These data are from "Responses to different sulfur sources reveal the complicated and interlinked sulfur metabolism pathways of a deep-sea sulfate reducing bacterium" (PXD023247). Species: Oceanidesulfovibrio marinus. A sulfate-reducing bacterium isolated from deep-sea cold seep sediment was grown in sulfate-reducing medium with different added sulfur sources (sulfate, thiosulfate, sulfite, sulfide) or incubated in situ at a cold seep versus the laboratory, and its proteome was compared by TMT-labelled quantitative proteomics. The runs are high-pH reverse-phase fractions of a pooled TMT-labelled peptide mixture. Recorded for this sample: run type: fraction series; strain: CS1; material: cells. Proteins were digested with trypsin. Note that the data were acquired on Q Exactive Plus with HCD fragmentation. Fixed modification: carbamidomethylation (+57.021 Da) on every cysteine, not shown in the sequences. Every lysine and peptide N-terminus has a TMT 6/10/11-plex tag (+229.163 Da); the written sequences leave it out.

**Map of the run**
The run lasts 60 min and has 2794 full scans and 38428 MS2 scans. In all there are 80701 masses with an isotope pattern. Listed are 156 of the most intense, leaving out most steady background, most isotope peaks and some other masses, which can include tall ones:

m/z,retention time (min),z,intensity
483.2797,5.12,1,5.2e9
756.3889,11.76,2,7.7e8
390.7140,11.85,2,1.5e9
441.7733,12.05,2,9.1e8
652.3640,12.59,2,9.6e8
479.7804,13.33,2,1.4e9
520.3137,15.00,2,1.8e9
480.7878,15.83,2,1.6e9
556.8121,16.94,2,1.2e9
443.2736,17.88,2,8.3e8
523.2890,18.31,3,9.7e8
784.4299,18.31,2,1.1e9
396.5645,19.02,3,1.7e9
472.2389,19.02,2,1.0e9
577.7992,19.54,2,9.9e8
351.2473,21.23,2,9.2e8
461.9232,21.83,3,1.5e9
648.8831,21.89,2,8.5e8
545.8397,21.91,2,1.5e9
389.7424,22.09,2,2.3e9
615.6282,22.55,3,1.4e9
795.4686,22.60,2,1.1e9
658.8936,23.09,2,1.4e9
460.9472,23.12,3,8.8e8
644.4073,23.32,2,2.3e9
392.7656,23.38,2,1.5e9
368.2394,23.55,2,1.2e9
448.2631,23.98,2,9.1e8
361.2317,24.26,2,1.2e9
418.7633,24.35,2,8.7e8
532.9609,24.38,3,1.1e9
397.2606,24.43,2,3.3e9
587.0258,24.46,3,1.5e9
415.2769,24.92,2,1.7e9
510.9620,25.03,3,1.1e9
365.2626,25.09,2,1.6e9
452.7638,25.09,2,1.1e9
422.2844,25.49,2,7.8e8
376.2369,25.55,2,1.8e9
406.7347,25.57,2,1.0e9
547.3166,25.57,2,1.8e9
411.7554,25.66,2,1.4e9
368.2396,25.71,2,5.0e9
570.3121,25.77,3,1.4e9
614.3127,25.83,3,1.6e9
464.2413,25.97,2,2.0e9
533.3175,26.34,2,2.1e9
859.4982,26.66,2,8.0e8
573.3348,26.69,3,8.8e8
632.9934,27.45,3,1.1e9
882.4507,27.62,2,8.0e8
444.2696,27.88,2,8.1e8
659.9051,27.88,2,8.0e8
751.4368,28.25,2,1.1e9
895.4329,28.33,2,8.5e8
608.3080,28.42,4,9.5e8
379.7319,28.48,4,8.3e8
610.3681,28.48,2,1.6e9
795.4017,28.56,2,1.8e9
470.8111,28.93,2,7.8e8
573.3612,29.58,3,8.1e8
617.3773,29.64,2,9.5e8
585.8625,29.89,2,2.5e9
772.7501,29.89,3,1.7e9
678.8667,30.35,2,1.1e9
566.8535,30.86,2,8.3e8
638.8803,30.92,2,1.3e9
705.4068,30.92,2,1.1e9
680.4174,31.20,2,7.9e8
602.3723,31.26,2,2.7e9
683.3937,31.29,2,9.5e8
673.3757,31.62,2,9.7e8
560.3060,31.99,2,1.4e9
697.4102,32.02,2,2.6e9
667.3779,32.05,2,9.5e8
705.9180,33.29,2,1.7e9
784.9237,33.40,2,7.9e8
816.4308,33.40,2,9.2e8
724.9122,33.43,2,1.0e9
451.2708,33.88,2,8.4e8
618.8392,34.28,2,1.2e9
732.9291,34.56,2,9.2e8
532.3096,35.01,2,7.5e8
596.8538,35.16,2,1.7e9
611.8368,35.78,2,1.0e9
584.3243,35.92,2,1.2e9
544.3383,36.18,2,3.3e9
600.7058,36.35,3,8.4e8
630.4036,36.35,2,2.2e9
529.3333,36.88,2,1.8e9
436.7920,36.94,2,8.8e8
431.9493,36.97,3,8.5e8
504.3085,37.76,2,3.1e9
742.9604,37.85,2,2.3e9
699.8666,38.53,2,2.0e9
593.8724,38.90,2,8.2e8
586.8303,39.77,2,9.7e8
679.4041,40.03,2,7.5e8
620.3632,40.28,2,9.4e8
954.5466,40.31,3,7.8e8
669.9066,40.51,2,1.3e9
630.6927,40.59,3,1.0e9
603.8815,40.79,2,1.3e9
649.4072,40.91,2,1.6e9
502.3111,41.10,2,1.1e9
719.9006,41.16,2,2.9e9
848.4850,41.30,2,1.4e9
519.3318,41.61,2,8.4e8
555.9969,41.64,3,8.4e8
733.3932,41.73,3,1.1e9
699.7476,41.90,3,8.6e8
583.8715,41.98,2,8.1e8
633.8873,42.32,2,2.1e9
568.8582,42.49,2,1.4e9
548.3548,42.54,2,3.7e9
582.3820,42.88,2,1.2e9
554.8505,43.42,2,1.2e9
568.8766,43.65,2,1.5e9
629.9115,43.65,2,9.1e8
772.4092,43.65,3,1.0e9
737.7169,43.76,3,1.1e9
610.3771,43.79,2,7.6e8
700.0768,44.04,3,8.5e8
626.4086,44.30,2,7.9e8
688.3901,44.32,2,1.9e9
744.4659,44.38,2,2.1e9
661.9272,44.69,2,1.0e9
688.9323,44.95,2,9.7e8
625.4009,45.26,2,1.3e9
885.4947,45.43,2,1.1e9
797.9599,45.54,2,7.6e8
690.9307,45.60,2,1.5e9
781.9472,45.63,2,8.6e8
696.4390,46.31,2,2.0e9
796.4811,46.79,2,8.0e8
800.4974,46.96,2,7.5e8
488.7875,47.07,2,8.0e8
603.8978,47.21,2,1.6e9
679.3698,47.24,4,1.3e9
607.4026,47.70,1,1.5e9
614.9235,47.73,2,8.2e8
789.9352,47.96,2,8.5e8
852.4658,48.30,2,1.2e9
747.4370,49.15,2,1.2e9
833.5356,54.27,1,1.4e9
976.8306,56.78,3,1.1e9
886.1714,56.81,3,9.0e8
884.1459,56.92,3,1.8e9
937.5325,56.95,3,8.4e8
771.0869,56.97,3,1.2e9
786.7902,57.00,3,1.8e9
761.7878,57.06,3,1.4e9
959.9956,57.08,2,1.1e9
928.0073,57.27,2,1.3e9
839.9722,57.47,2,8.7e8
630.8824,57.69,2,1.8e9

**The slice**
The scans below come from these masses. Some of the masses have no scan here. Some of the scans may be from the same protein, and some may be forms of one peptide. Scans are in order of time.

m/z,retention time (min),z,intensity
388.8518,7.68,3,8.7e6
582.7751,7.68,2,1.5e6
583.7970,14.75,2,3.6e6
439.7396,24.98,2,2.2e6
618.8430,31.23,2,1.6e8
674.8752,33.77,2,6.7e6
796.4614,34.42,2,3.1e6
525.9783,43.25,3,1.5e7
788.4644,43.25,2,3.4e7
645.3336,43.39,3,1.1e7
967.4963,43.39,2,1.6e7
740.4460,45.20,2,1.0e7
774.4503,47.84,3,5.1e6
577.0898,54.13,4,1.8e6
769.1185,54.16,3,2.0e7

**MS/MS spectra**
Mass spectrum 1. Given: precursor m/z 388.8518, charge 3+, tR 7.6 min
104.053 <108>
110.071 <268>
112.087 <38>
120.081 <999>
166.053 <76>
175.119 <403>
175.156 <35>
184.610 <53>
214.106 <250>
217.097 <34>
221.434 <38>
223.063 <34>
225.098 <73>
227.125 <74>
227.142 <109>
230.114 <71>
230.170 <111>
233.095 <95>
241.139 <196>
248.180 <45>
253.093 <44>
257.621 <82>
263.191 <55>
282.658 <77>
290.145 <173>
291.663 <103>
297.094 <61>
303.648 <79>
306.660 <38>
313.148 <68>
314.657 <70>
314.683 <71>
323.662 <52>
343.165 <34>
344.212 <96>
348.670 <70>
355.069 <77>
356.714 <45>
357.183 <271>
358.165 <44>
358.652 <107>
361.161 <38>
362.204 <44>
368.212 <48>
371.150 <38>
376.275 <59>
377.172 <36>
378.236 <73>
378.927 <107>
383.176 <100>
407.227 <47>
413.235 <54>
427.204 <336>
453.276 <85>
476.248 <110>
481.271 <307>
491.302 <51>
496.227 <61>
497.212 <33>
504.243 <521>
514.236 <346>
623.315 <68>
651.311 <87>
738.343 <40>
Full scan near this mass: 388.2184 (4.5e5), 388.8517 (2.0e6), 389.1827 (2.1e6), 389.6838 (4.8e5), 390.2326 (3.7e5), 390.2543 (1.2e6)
Sequence: CNFSHDR (secure, 98%)
Protein: Pyruvate kinase (pyk, A0A6P1ZLP8)
What each peak is: 110.071 Imm-H, 112.087 Imm-R-17, 120.081 Imm-F, 175.119 y1, 214.106 y3^2, 225.098 int SH, 230.170 whole tag, 253.093 int HD, 257.621 y4^2, 290.145 y2, 362.204 a1, 383.176 precursor-17^3, 427.204 y3, 476.248 a2, 496.227 y4-18, 497.212 y4-17, 504.243 b2, 514.236 y4, 623.315 a3, 651.311 b3, 738.343 b4

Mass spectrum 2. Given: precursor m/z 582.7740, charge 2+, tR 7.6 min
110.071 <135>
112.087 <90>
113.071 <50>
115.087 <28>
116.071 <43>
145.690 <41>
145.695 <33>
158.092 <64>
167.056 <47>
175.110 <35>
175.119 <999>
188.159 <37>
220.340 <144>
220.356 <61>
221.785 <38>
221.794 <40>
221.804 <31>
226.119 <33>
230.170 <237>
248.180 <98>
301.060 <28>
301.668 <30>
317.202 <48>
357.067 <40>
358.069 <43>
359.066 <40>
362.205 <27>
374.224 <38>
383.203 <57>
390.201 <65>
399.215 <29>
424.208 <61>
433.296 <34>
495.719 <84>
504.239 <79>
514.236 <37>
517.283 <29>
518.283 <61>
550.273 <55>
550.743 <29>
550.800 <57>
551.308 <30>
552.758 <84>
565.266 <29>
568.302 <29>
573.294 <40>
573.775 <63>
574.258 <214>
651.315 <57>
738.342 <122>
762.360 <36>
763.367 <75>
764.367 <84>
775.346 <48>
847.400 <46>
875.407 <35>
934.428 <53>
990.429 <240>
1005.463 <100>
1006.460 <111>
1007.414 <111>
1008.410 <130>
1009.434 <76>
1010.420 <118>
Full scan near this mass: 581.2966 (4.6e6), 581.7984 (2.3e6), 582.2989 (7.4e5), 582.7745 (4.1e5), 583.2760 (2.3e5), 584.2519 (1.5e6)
Same neutral mass as scan 1, in a different charge state and at about the same time. The peaks in common include scan 1's b2, b3, b4, y1 and y4.
Sequence: CNFSHDR (probable, 95%)
Protein: Pyruvate kinase (pyk, A0A6P1ZLP8)
What each peak is: 110.071 Imm-H, 112.087 Imm-R-17, 158.092 y1-17, 175.119 y1, 230.170 whole tag, 362.205 a1, 390.201 b1, 495.719 b6^2, 504.239 b2, 514.236 y4, 574.258 precursor-17^2, 651.315 b3, 738.342 b4, 775.346 y6, 875.407 b5, 990.429 b6

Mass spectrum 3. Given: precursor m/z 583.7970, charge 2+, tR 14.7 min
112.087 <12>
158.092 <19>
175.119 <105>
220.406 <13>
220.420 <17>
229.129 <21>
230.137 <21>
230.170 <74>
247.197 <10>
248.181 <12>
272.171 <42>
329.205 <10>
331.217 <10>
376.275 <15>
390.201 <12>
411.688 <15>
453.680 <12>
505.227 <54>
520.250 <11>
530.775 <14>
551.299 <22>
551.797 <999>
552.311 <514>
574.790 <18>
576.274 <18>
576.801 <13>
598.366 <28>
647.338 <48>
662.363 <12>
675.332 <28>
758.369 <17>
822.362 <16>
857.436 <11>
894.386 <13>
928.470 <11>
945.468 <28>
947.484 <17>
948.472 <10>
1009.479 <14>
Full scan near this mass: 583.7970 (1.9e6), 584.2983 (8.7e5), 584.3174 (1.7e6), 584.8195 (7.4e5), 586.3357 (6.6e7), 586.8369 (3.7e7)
Sequence: CDAVM[Oxidation]VAR (probable, 90%)
Protein: Pyruvate kinase (pyk, A0A6P1ZLP8)
What each peak is: 112.087 Imm-R-17, 158.092 y1-17, 175.119 y1, 229.129 y2-17, 230.170 whole tag, 390.201 b1, 505.227 b2, 551.797 precursor-64^2, 574.790 precursor-18^2, 598.366 y6-64, 647.338 a4, 662.363 y6, 675.332 b4, 758.369 b5-64, 822.362 b5, 857.436 b6-64, 928.470 b7-64

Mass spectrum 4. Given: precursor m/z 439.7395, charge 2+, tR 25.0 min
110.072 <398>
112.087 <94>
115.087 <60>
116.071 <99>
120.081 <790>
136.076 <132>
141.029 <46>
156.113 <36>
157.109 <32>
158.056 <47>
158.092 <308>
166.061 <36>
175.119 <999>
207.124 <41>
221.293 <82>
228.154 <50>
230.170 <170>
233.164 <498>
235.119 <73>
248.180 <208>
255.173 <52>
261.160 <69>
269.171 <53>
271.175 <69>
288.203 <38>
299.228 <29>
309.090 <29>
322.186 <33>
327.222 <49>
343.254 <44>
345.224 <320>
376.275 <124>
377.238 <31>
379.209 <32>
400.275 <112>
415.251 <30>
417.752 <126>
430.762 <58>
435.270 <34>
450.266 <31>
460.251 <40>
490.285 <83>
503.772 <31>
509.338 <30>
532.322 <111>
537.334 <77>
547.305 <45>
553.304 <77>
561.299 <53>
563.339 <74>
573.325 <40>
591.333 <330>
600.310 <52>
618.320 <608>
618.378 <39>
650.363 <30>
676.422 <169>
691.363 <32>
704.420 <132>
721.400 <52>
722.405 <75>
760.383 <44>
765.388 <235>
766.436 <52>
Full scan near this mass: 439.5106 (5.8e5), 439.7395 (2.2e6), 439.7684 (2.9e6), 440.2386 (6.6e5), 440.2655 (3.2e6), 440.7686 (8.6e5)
Sequence: none found

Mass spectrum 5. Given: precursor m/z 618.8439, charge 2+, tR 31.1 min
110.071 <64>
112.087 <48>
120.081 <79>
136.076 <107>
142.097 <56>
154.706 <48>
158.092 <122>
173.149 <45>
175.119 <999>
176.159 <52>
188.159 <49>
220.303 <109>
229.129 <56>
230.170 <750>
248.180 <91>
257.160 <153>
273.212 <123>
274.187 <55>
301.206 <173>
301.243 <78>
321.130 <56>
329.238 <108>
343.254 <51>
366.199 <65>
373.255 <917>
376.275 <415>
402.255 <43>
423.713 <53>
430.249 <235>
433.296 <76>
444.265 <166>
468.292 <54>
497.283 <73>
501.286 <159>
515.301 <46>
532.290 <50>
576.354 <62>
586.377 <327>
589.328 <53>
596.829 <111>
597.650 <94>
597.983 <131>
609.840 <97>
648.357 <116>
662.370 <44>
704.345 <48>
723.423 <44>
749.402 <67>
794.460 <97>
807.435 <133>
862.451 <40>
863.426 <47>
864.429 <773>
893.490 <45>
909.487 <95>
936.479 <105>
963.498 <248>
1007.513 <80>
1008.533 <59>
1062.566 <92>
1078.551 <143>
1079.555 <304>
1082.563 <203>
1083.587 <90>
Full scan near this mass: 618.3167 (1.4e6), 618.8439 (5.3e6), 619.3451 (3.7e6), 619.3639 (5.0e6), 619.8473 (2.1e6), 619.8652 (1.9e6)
Sequence: AEAFTDVVR (secure, 99%)
Protein: Pyruvate kinase (pyk, A0A6P1ZLP8)
What each peak is: 112.087 Imm-R-17, 120.081 Imm-F, 158.092 y1-17, 175.119 y1, 230.170 whole tag, 257.160 y2-17, 273.212 a1, 274.187 y2, 301.206 b1, 373.255 y3, 402.255 a2, 430.249 b2, 501.286 b3, 589.328 y5, 609.840 precursor-18^2, 648.357 b4, 749.402 b5, 807.435 y7, 864.429 b6, 936.479 y8, 963.498 b7, 1062.566 b8

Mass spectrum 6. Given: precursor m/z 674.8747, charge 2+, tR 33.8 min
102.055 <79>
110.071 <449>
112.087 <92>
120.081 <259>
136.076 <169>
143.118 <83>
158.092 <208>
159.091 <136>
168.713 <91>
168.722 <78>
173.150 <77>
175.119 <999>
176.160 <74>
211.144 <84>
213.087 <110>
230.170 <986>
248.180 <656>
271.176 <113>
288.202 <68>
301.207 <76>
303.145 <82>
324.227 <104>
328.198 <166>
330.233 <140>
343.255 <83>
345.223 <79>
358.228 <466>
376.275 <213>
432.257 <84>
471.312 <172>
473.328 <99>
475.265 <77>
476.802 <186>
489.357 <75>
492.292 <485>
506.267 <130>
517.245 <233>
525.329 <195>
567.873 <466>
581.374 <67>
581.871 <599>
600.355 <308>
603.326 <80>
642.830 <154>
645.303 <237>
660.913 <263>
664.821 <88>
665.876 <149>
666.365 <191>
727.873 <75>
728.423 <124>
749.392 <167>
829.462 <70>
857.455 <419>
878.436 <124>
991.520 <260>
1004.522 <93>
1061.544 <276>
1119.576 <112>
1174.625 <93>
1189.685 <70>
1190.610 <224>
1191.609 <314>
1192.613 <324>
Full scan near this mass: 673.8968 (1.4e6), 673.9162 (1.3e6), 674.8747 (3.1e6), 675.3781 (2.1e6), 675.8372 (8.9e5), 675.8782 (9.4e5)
Sequence: QLEQEFGIR (secure, 99%)
Protein: Pyruvate kinase (pyk, A0A6P1ZLP8)
What each peak is: 102.055 Imm-E, 112.087 Imm-R-17, 120.081 Imm-F, 158.092 y1-17, 175.119 y1, 230.170 whole tag, 271.176 y2-17, 288.202 y2, 328.198 y3-17, 330.233 a1, 345.223 y3, 358.228 b1, 471.312 b2, 475.265 y4-17, 492.292 y4, 600.355 b3, 603.326 y5-18, 666.365 precursor-17^2, 749.392 y6, 829.462 a5, 857.455 b5, 878.436 y7, 991.520 y8, 1004.522 b6, 1061.544 b7, 1174.625 b8

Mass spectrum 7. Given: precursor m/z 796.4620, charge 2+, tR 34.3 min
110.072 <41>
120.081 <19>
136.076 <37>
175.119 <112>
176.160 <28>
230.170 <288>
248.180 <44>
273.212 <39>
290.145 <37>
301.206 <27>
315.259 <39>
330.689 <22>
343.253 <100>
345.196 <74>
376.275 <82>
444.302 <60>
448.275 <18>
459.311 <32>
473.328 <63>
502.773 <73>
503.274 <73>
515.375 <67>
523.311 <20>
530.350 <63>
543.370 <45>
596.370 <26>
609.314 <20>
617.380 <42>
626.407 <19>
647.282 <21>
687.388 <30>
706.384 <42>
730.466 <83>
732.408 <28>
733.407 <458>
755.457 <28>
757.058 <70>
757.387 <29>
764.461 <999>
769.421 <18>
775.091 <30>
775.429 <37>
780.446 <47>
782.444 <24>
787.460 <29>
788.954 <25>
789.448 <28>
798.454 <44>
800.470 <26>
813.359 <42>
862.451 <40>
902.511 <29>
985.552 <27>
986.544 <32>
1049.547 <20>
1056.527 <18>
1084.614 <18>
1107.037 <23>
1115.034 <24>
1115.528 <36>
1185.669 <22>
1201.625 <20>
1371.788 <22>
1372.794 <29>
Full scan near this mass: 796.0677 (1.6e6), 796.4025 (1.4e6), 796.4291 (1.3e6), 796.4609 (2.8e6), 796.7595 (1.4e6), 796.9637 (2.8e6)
Sequence: LTVM[Oxidation]GDLSGPK (secure, 99%)
Protein: Pyruvate kinase (pyk, A0A6P1ZLP8)
What each peak is: 230.170 whole tag, 315.259 a1, 343.253 b1, 376.275 y1, 444.302 b2, 473.328 y2, 515.375 a3, 530.350 y3, 543.370 b3, 617.380 y4, 626.407 b4-64, 730.466 y5, 764.461 precursor-64^2, 787.460 precursor-18^2, 798.454 b6-64, 862.451 b6, 902.511 y7, 985.552 y8-64, 1049.547 y8, 1084.614 y9-64, 1185.669 y10-64

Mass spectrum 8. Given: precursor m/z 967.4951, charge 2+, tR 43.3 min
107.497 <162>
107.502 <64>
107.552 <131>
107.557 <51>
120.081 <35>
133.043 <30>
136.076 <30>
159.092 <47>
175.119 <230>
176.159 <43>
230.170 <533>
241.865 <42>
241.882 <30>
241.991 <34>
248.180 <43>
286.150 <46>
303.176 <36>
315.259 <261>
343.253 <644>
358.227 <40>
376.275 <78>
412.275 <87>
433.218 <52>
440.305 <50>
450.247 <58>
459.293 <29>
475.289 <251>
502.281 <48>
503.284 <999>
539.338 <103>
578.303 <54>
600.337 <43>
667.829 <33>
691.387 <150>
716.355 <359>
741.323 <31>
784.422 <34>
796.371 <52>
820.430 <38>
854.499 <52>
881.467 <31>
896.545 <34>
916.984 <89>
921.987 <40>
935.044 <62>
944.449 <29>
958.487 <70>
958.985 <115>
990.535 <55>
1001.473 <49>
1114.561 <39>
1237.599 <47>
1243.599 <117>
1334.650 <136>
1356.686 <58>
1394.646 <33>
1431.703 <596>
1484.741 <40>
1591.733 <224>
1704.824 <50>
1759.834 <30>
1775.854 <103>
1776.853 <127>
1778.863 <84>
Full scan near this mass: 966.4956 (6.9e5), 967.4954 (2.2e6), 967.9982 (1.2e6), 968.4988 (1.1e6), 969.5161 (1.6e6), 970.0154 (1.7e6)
Sequence: LCPPSCGLEIQFQR (secure, 99%)
Protein: CoB--CoM heterodisulfide reductase iron-sulfur subunit A family protein (DQK91_00235, A0A6P1ZKR0)
What each peak is: 120.081 Imm-F, 133.043 Imm-C(cam), 175.119 y1, 230.170 whole tag, 286.150 y2-17, 303.176 y2, 315.259 a1, 343.253 b1, 433.218 y3-17, 450.247 y3, 475.289 a2, 503.284 b2, 578.303 y4, 600.337 b3, 667.829 y11^2, 691.387 y5, 716.355 y12^2, 784.422 b5, 796.371 y13^2, 820.430 y6, 944.449 b6, 958.487 precursor-18^2, 958.985 precursor-17^2, 990.535 y8, 1001.473 b7, 1114.561 b8, 1237.599 y10, 1243.599 b9, 1334.650 y11, 1356.686 b10, 1431.703 y12, 1484.741 b11, 1591.733 y13

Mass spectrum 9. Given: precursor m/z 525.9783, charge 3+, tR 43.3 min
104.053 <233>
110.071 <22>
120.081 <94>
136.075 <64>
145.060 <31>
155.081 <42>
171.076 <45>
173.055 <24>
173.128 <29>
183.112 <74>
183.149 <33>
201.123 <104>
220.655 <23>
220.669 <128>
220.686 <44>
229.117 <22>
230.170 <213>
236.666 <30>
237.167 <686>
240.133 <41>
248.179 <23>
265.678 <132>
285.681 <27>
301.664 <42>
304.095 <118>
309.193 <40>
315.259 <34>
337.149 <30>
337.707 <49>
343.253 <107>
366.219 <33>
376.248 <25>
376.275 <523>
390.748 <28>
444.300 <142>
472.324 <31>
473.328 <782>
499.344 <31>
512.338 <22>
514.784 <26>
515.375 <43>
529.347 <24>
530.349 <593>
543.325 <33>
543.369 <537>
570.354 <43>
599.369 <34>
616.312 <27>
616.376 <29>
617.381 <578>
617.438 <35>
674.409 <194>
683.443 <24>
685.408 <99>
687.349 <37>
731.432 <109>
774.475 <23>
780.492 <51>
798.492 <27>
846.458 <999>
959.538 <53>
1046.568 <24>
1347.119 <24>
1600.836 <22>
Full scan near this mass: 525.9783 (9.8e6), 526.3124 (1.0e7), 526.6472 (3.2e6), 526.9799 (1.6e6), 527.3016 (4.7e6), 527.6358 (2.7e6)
Relative to scan 7, this peptide measures about 16.00 Da lighter. Shared peaks include scan 7's b1, b2, b3, y1, y2, y3 and y4. Shifted by that mass: scan 7's b6 to 846.458.
Sequence: LTVMGDLSGPK (secure, 99%)
Protein: Pyruvate kinase (pyk, A0A6P1ZLP8)
What each peak is: 104.053 Imm-M, 145.060 int SG, 155.081 int GP, 173.055 int GD, 173.128 int TV-28, 183.112 int TV-18, 201.123 int TV, 229.117 int DL, 230.170 whole tag, 237.167 y2^2, 265.678 y3^2, 304.095 int MGD, 309.193 y4^2, 315.259 a1, 343.253 b1, 376.275 y1, 444.300 b2, 473.328 y2, 512.338 y3-18, 515.375 a3, 530.349 y3, 543.369 b3, 599.369 y4-18, 617.381 y4, 674.409 b4, 731.432 b5, 846.458 b6, 959.538 b7, 1046.568 b8
Probable second peptide in the scan: ILNDIPIGHK (3+, m/z 526.67): 570.354 y3, 683.443 y4, 685.408 b4, 780.492 y5, 798.492 b5

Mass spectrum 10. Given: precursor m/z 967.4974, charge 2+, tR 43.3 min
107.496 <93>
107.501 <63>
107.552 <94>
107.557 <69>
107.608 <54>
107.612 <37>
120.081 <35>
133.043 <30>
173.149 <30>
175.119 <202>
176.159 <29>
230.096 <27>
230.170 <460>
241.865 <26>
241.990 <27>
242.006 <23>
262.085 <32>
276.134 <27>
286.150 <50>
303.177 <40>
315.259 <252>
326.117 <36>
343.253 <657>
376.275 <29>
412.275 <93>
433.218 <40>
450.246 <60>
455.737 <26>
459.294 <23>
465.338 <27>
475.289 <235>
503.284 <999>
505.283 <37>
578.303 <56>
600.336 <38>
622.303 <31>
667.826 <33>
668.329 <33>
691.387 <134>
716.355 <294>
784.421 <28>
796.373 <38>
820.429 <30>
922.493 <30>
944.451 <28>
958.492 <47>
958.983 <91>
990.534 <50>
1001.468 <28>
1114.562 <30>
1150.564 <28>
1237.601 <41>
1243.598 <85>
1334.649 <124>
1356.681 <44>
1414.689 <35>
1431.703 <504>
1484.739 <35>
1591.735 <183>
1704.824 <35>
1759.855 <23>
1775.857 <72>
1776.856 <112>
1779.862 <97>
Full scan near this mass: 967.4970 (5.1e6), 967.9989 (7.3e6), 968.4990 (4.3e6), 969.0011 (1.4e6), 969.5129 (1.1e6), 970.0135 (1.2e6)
Same precursor as scan 8 and at about the same time. Recurring here: that scan's y8, y10, y11, y11^2, y12, y12^2, y13 and y13^2.
Sequence: LCPPSCGLEIQFQR (secure, 99%)
Protein: CoB--CoM heterodisulfide reductase iron-sulfur subunit A family protein (DQK91_00235, A0A6P1ZKR0)
What each peak is: 120.081 Imm-F, 133.043 Imm-C(cam), 175.119 y1, 230.170 whole tag, 276.134 int QF, 286.150 y2-17, 303.177 y2, 315.259 a1, 343.253 b1, 433.218 y3-17, 450.246 y3, 475.289 a2, 503.284 b2, 578.303 y4, 600.336 b3, 667.826 y11^2, 668.329 y11^2 M+1, 691.387 y5, 716.355 y12^2, 784.421 b5, 796.373 y13^2, 820.429 y6, 944.451 b6, 958.492 precursor-18^2, 958.983 precursor-17^2, 990.534 y8, 1001.468 b7, 1114.562 b8, 1150.564 y9, 1237.601 y10, 1243.598 b9, 1334.649 y11, 1356.681 b10, 1431.703 y12, 1484.739 b11, 1591.735 y13, 1759.855 b13

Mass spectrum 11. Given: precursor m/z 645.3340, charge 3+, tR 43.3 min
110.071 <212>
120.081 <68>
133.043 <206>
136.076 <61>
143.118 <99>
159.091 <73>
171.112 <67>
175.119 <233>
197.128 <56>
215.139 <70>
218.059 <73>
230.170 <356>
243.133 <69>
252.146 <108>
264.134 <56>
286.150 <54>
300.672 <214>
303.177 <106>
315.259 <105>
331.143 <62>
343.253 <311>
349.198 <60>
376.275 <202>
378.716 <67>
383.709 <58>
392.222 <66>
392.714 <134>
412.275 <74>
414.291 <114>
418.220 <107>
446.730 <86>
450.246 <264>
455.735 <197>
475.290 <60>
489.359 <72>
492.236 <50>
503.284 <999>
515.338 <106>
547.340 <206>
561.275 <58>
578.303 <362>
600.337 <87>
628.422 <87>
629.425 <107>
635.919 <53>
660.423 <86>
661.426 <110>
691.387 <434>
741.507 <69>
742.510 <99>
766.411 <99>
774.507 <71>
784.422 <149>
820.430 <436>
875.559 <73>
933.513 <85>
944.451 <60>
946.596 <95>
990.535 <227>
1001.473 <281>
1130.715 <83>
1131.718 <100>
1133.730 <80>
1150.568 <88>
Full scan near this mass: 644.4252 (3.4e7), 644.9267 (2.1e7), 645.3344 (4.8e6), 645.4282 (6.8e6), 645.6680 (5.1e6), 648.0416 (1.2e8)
The same neutral mass as scan 10, in a different charge state and at about the same time. The peaks in common include that scan's y1, y2, y3, y4, y5, y6, y8 and y9.
Sequence: LCPPSCGLEIQFQR (secure, 99%)
Protein: CoB--CoM heterodisulfide reductase iron-sulfur subunit A family protein (DQK91_00235, A0A6P1ZKR0)
What each peak is: 120.081 Imm-F, 133.043 Imm-C(cam), 143.118 int GL-28, 171.112 int GL, 175.119 y1, 215.139 int LE-28, 218.059 int CG, 230.170 whole tag, 243.133 int LE, 286.150 y2-17, 303.177 y2, 315.259 a1, 331.143 int CGL, 343.253 b1, 450.246 y3, 475.290 a2, 503.284 b2, 561.275 y4-17, 578.303 y4, 600.337 b3, 691.387 y5, 766.411 b5-18, 784.422 b5, 820.430 y6, 933.513 y7, 944.451 b6, 990.535 y8, 1001.473 b7, 1150.568 y9

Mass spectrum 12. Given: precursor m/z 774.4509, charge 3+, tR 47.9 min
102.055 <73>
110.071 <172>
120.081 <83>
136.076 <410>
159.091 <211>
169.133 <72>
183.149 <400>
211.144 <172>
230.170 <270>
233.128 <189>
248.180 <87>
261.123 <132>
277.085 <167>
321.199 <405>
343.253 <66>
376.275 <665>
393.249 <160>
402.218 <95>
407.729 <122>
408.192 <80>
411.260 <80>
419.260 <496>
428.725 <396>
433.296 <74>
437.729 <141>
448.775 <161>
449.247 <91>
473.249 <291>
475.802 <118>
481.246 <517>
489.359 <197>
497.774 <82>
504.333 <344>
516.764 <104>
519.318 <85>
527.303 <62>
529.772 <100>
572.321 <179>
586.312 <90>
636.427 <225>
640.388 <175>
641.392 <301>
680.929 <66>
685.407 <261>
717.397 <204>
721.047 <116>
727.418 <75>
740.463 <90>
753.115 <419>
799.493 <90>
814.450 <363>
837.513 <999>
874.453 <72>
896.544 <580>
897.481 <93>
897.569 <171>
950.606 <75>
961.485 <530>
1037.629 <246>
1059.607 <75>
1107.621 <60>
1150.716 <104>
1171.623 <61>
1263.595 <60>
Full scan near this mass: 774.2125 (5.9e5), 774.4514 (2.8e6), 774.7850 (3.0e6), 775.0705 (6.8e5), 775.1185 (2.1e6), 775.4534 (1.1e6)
Sequence: GDLGLEM[Oxidation]PLISLPVHQK (secure, 99%)
Protein: Pyruvate kinase (pyk, A0A6P1ZLP8)
What each peak is: 102.055 Imm-E, 110.071 Imm-H, 183.149 int PL-28, 211.144 int PL, 230.170 whole tag, 277.085 int EM[Oxidation], 321.199 y3^2, 376.275 y1, 402.218 b2, 411.260 int PLIS, 419.260 y5^2, 475.802 y6^2, 504.333 y2, 519.318 y7^2, 572.321 b4, 641.392 y3, 680.929 y10^2, 685.407 b5, 740.463 y4, 753.115 precursor-64^3, 814.450 b6, 837.513 y5, 897.481 b7-64, 950.606 y6, 961.485 b7, 1037.629 y7, 1107.621 b9-64, 1150.716 y8, 1171.623 b9
Probable second peptide in the scan: APELSM[Oxidation]ASCAYPYFIK (3+, m/z 774.74): 489.359 y2, 527.303 b3, 636.427 y3, 640.388 b4, 727.418 b5, 799.493 y4, 874.453 b6, 896.544 y5, 1059.607 y6, 1263.595 b10

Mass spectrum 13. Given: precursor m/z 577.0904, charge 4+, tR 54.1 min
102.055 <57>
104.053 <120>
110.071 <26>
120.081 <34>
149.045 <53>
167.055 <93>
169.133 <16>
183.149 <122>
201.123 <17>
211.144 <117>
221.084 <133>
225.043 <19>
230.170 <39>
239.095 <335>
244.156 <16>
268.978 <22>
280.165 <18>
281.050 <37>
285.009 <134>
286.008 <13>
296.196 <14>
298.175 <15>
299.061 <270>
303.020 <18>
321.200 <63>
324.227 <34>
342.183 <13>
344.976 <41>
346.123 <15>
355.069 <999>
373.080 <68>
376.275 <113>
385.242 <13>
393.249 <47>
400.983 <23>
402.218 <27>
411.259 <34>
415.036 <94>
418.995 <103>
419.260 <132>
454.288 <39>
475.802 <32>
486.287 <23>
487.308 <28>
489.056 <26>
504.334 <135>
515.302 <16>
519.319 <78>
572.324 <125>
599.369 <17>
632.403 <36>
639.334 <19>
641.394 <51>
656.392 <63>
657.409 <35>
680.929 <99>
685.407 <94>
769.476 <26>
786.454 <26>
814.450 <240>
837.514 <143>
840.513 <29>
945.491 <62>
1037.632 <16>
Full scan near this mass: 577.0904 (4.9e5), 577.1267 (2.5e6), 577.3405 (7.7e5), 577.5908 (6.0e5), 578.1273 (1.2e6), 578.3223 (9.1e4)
Compared with scan 12, the neutral mass is about 16.00 Da lighter. Recurring here: scan 12's y3, y3^2, y5, y5^2, y6^2, y7, y7^2 and y10^2. Shifted by that mass: that scan's b7 to 945.491.
Sequence: GDLGLEMPLISLPVHQK (secure, 99%)
Protein: Pyruvate kinase (pyk, A0A6P1ZLP8)
What each peak is: 102.055 Imm-E, 104.053 Imm-M, 110.071 Imm-H, 230.170 whole tag, 244.156 y2-17^2, 280.165 int SLP-18, 298.175 int SLP, 321.200 y3^2, 324.227 int PLI, 342.183 int MPL, 376.275 y1, 402.218 b2, 411.259 int PLIS, 419.260 y5^2, 454.288 y10^3, 475.802 y6^2, 487.308 a3, 504.334 y2, 515.302 b3, 519.319 y7^2, 572.324 b4, 632.403 y9^2, 641.394 y3, 657.409 a5, 680.929 y10^2, 685.407 b5, 786.454 a6, 814.450 b6, 837.514 y5, 945.491 b7, 1037.632 y7

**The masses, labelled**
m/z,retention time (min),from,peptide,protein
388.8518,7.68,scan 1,CNFSHDR,pyk
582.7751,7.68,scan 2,CNFSHDR,pyk
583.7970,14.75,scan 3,CDAVM[Oxidation]VAR,pyk
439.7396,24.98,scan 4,unknown,-
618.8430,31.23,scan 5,AEAFTDVVR,pyk
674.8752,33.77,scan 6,QLEQEFGIR,pyk
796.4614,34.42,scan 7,LTVM[Oxidation]GDLSGPK,pyk
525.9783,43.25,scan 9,LTVMGDLSGPK,pyk
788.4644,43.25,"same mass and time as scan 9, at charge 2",LTVMGDLSGPK,pyk
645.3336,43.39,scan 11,LCPPSCGLEIQFQR,CoB--CoM heterodisulfide reductase iron-sulfur subunit A family protein (A0A6P1ZKR0)
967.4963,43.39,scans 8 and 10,LCPPSCGLEIQFQR,CoB--CoM heterodisulfide reductase iron-sulfur subunit A family protein (A0A6P1ZKR0)
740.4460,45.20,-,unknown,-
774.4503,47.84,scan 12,GDLGLEM[Oxidation]PLISLPVHQK,pyk
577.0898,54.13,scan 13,GDLGLEMPLISLPVHQK,pyk
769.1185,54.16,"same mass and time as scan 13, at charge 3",GDLGLEMPLISLPVHQK,pyk

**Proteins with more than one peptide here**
- Scans 1, 2, 3, 5, 6, 7, 9, 12 and 13: 6 peptides of Pyruvate kinase (pyk, A0A6P1ZLP8). These scans cover residues 32-47, 51-70 and 239-263 of its 485 residues.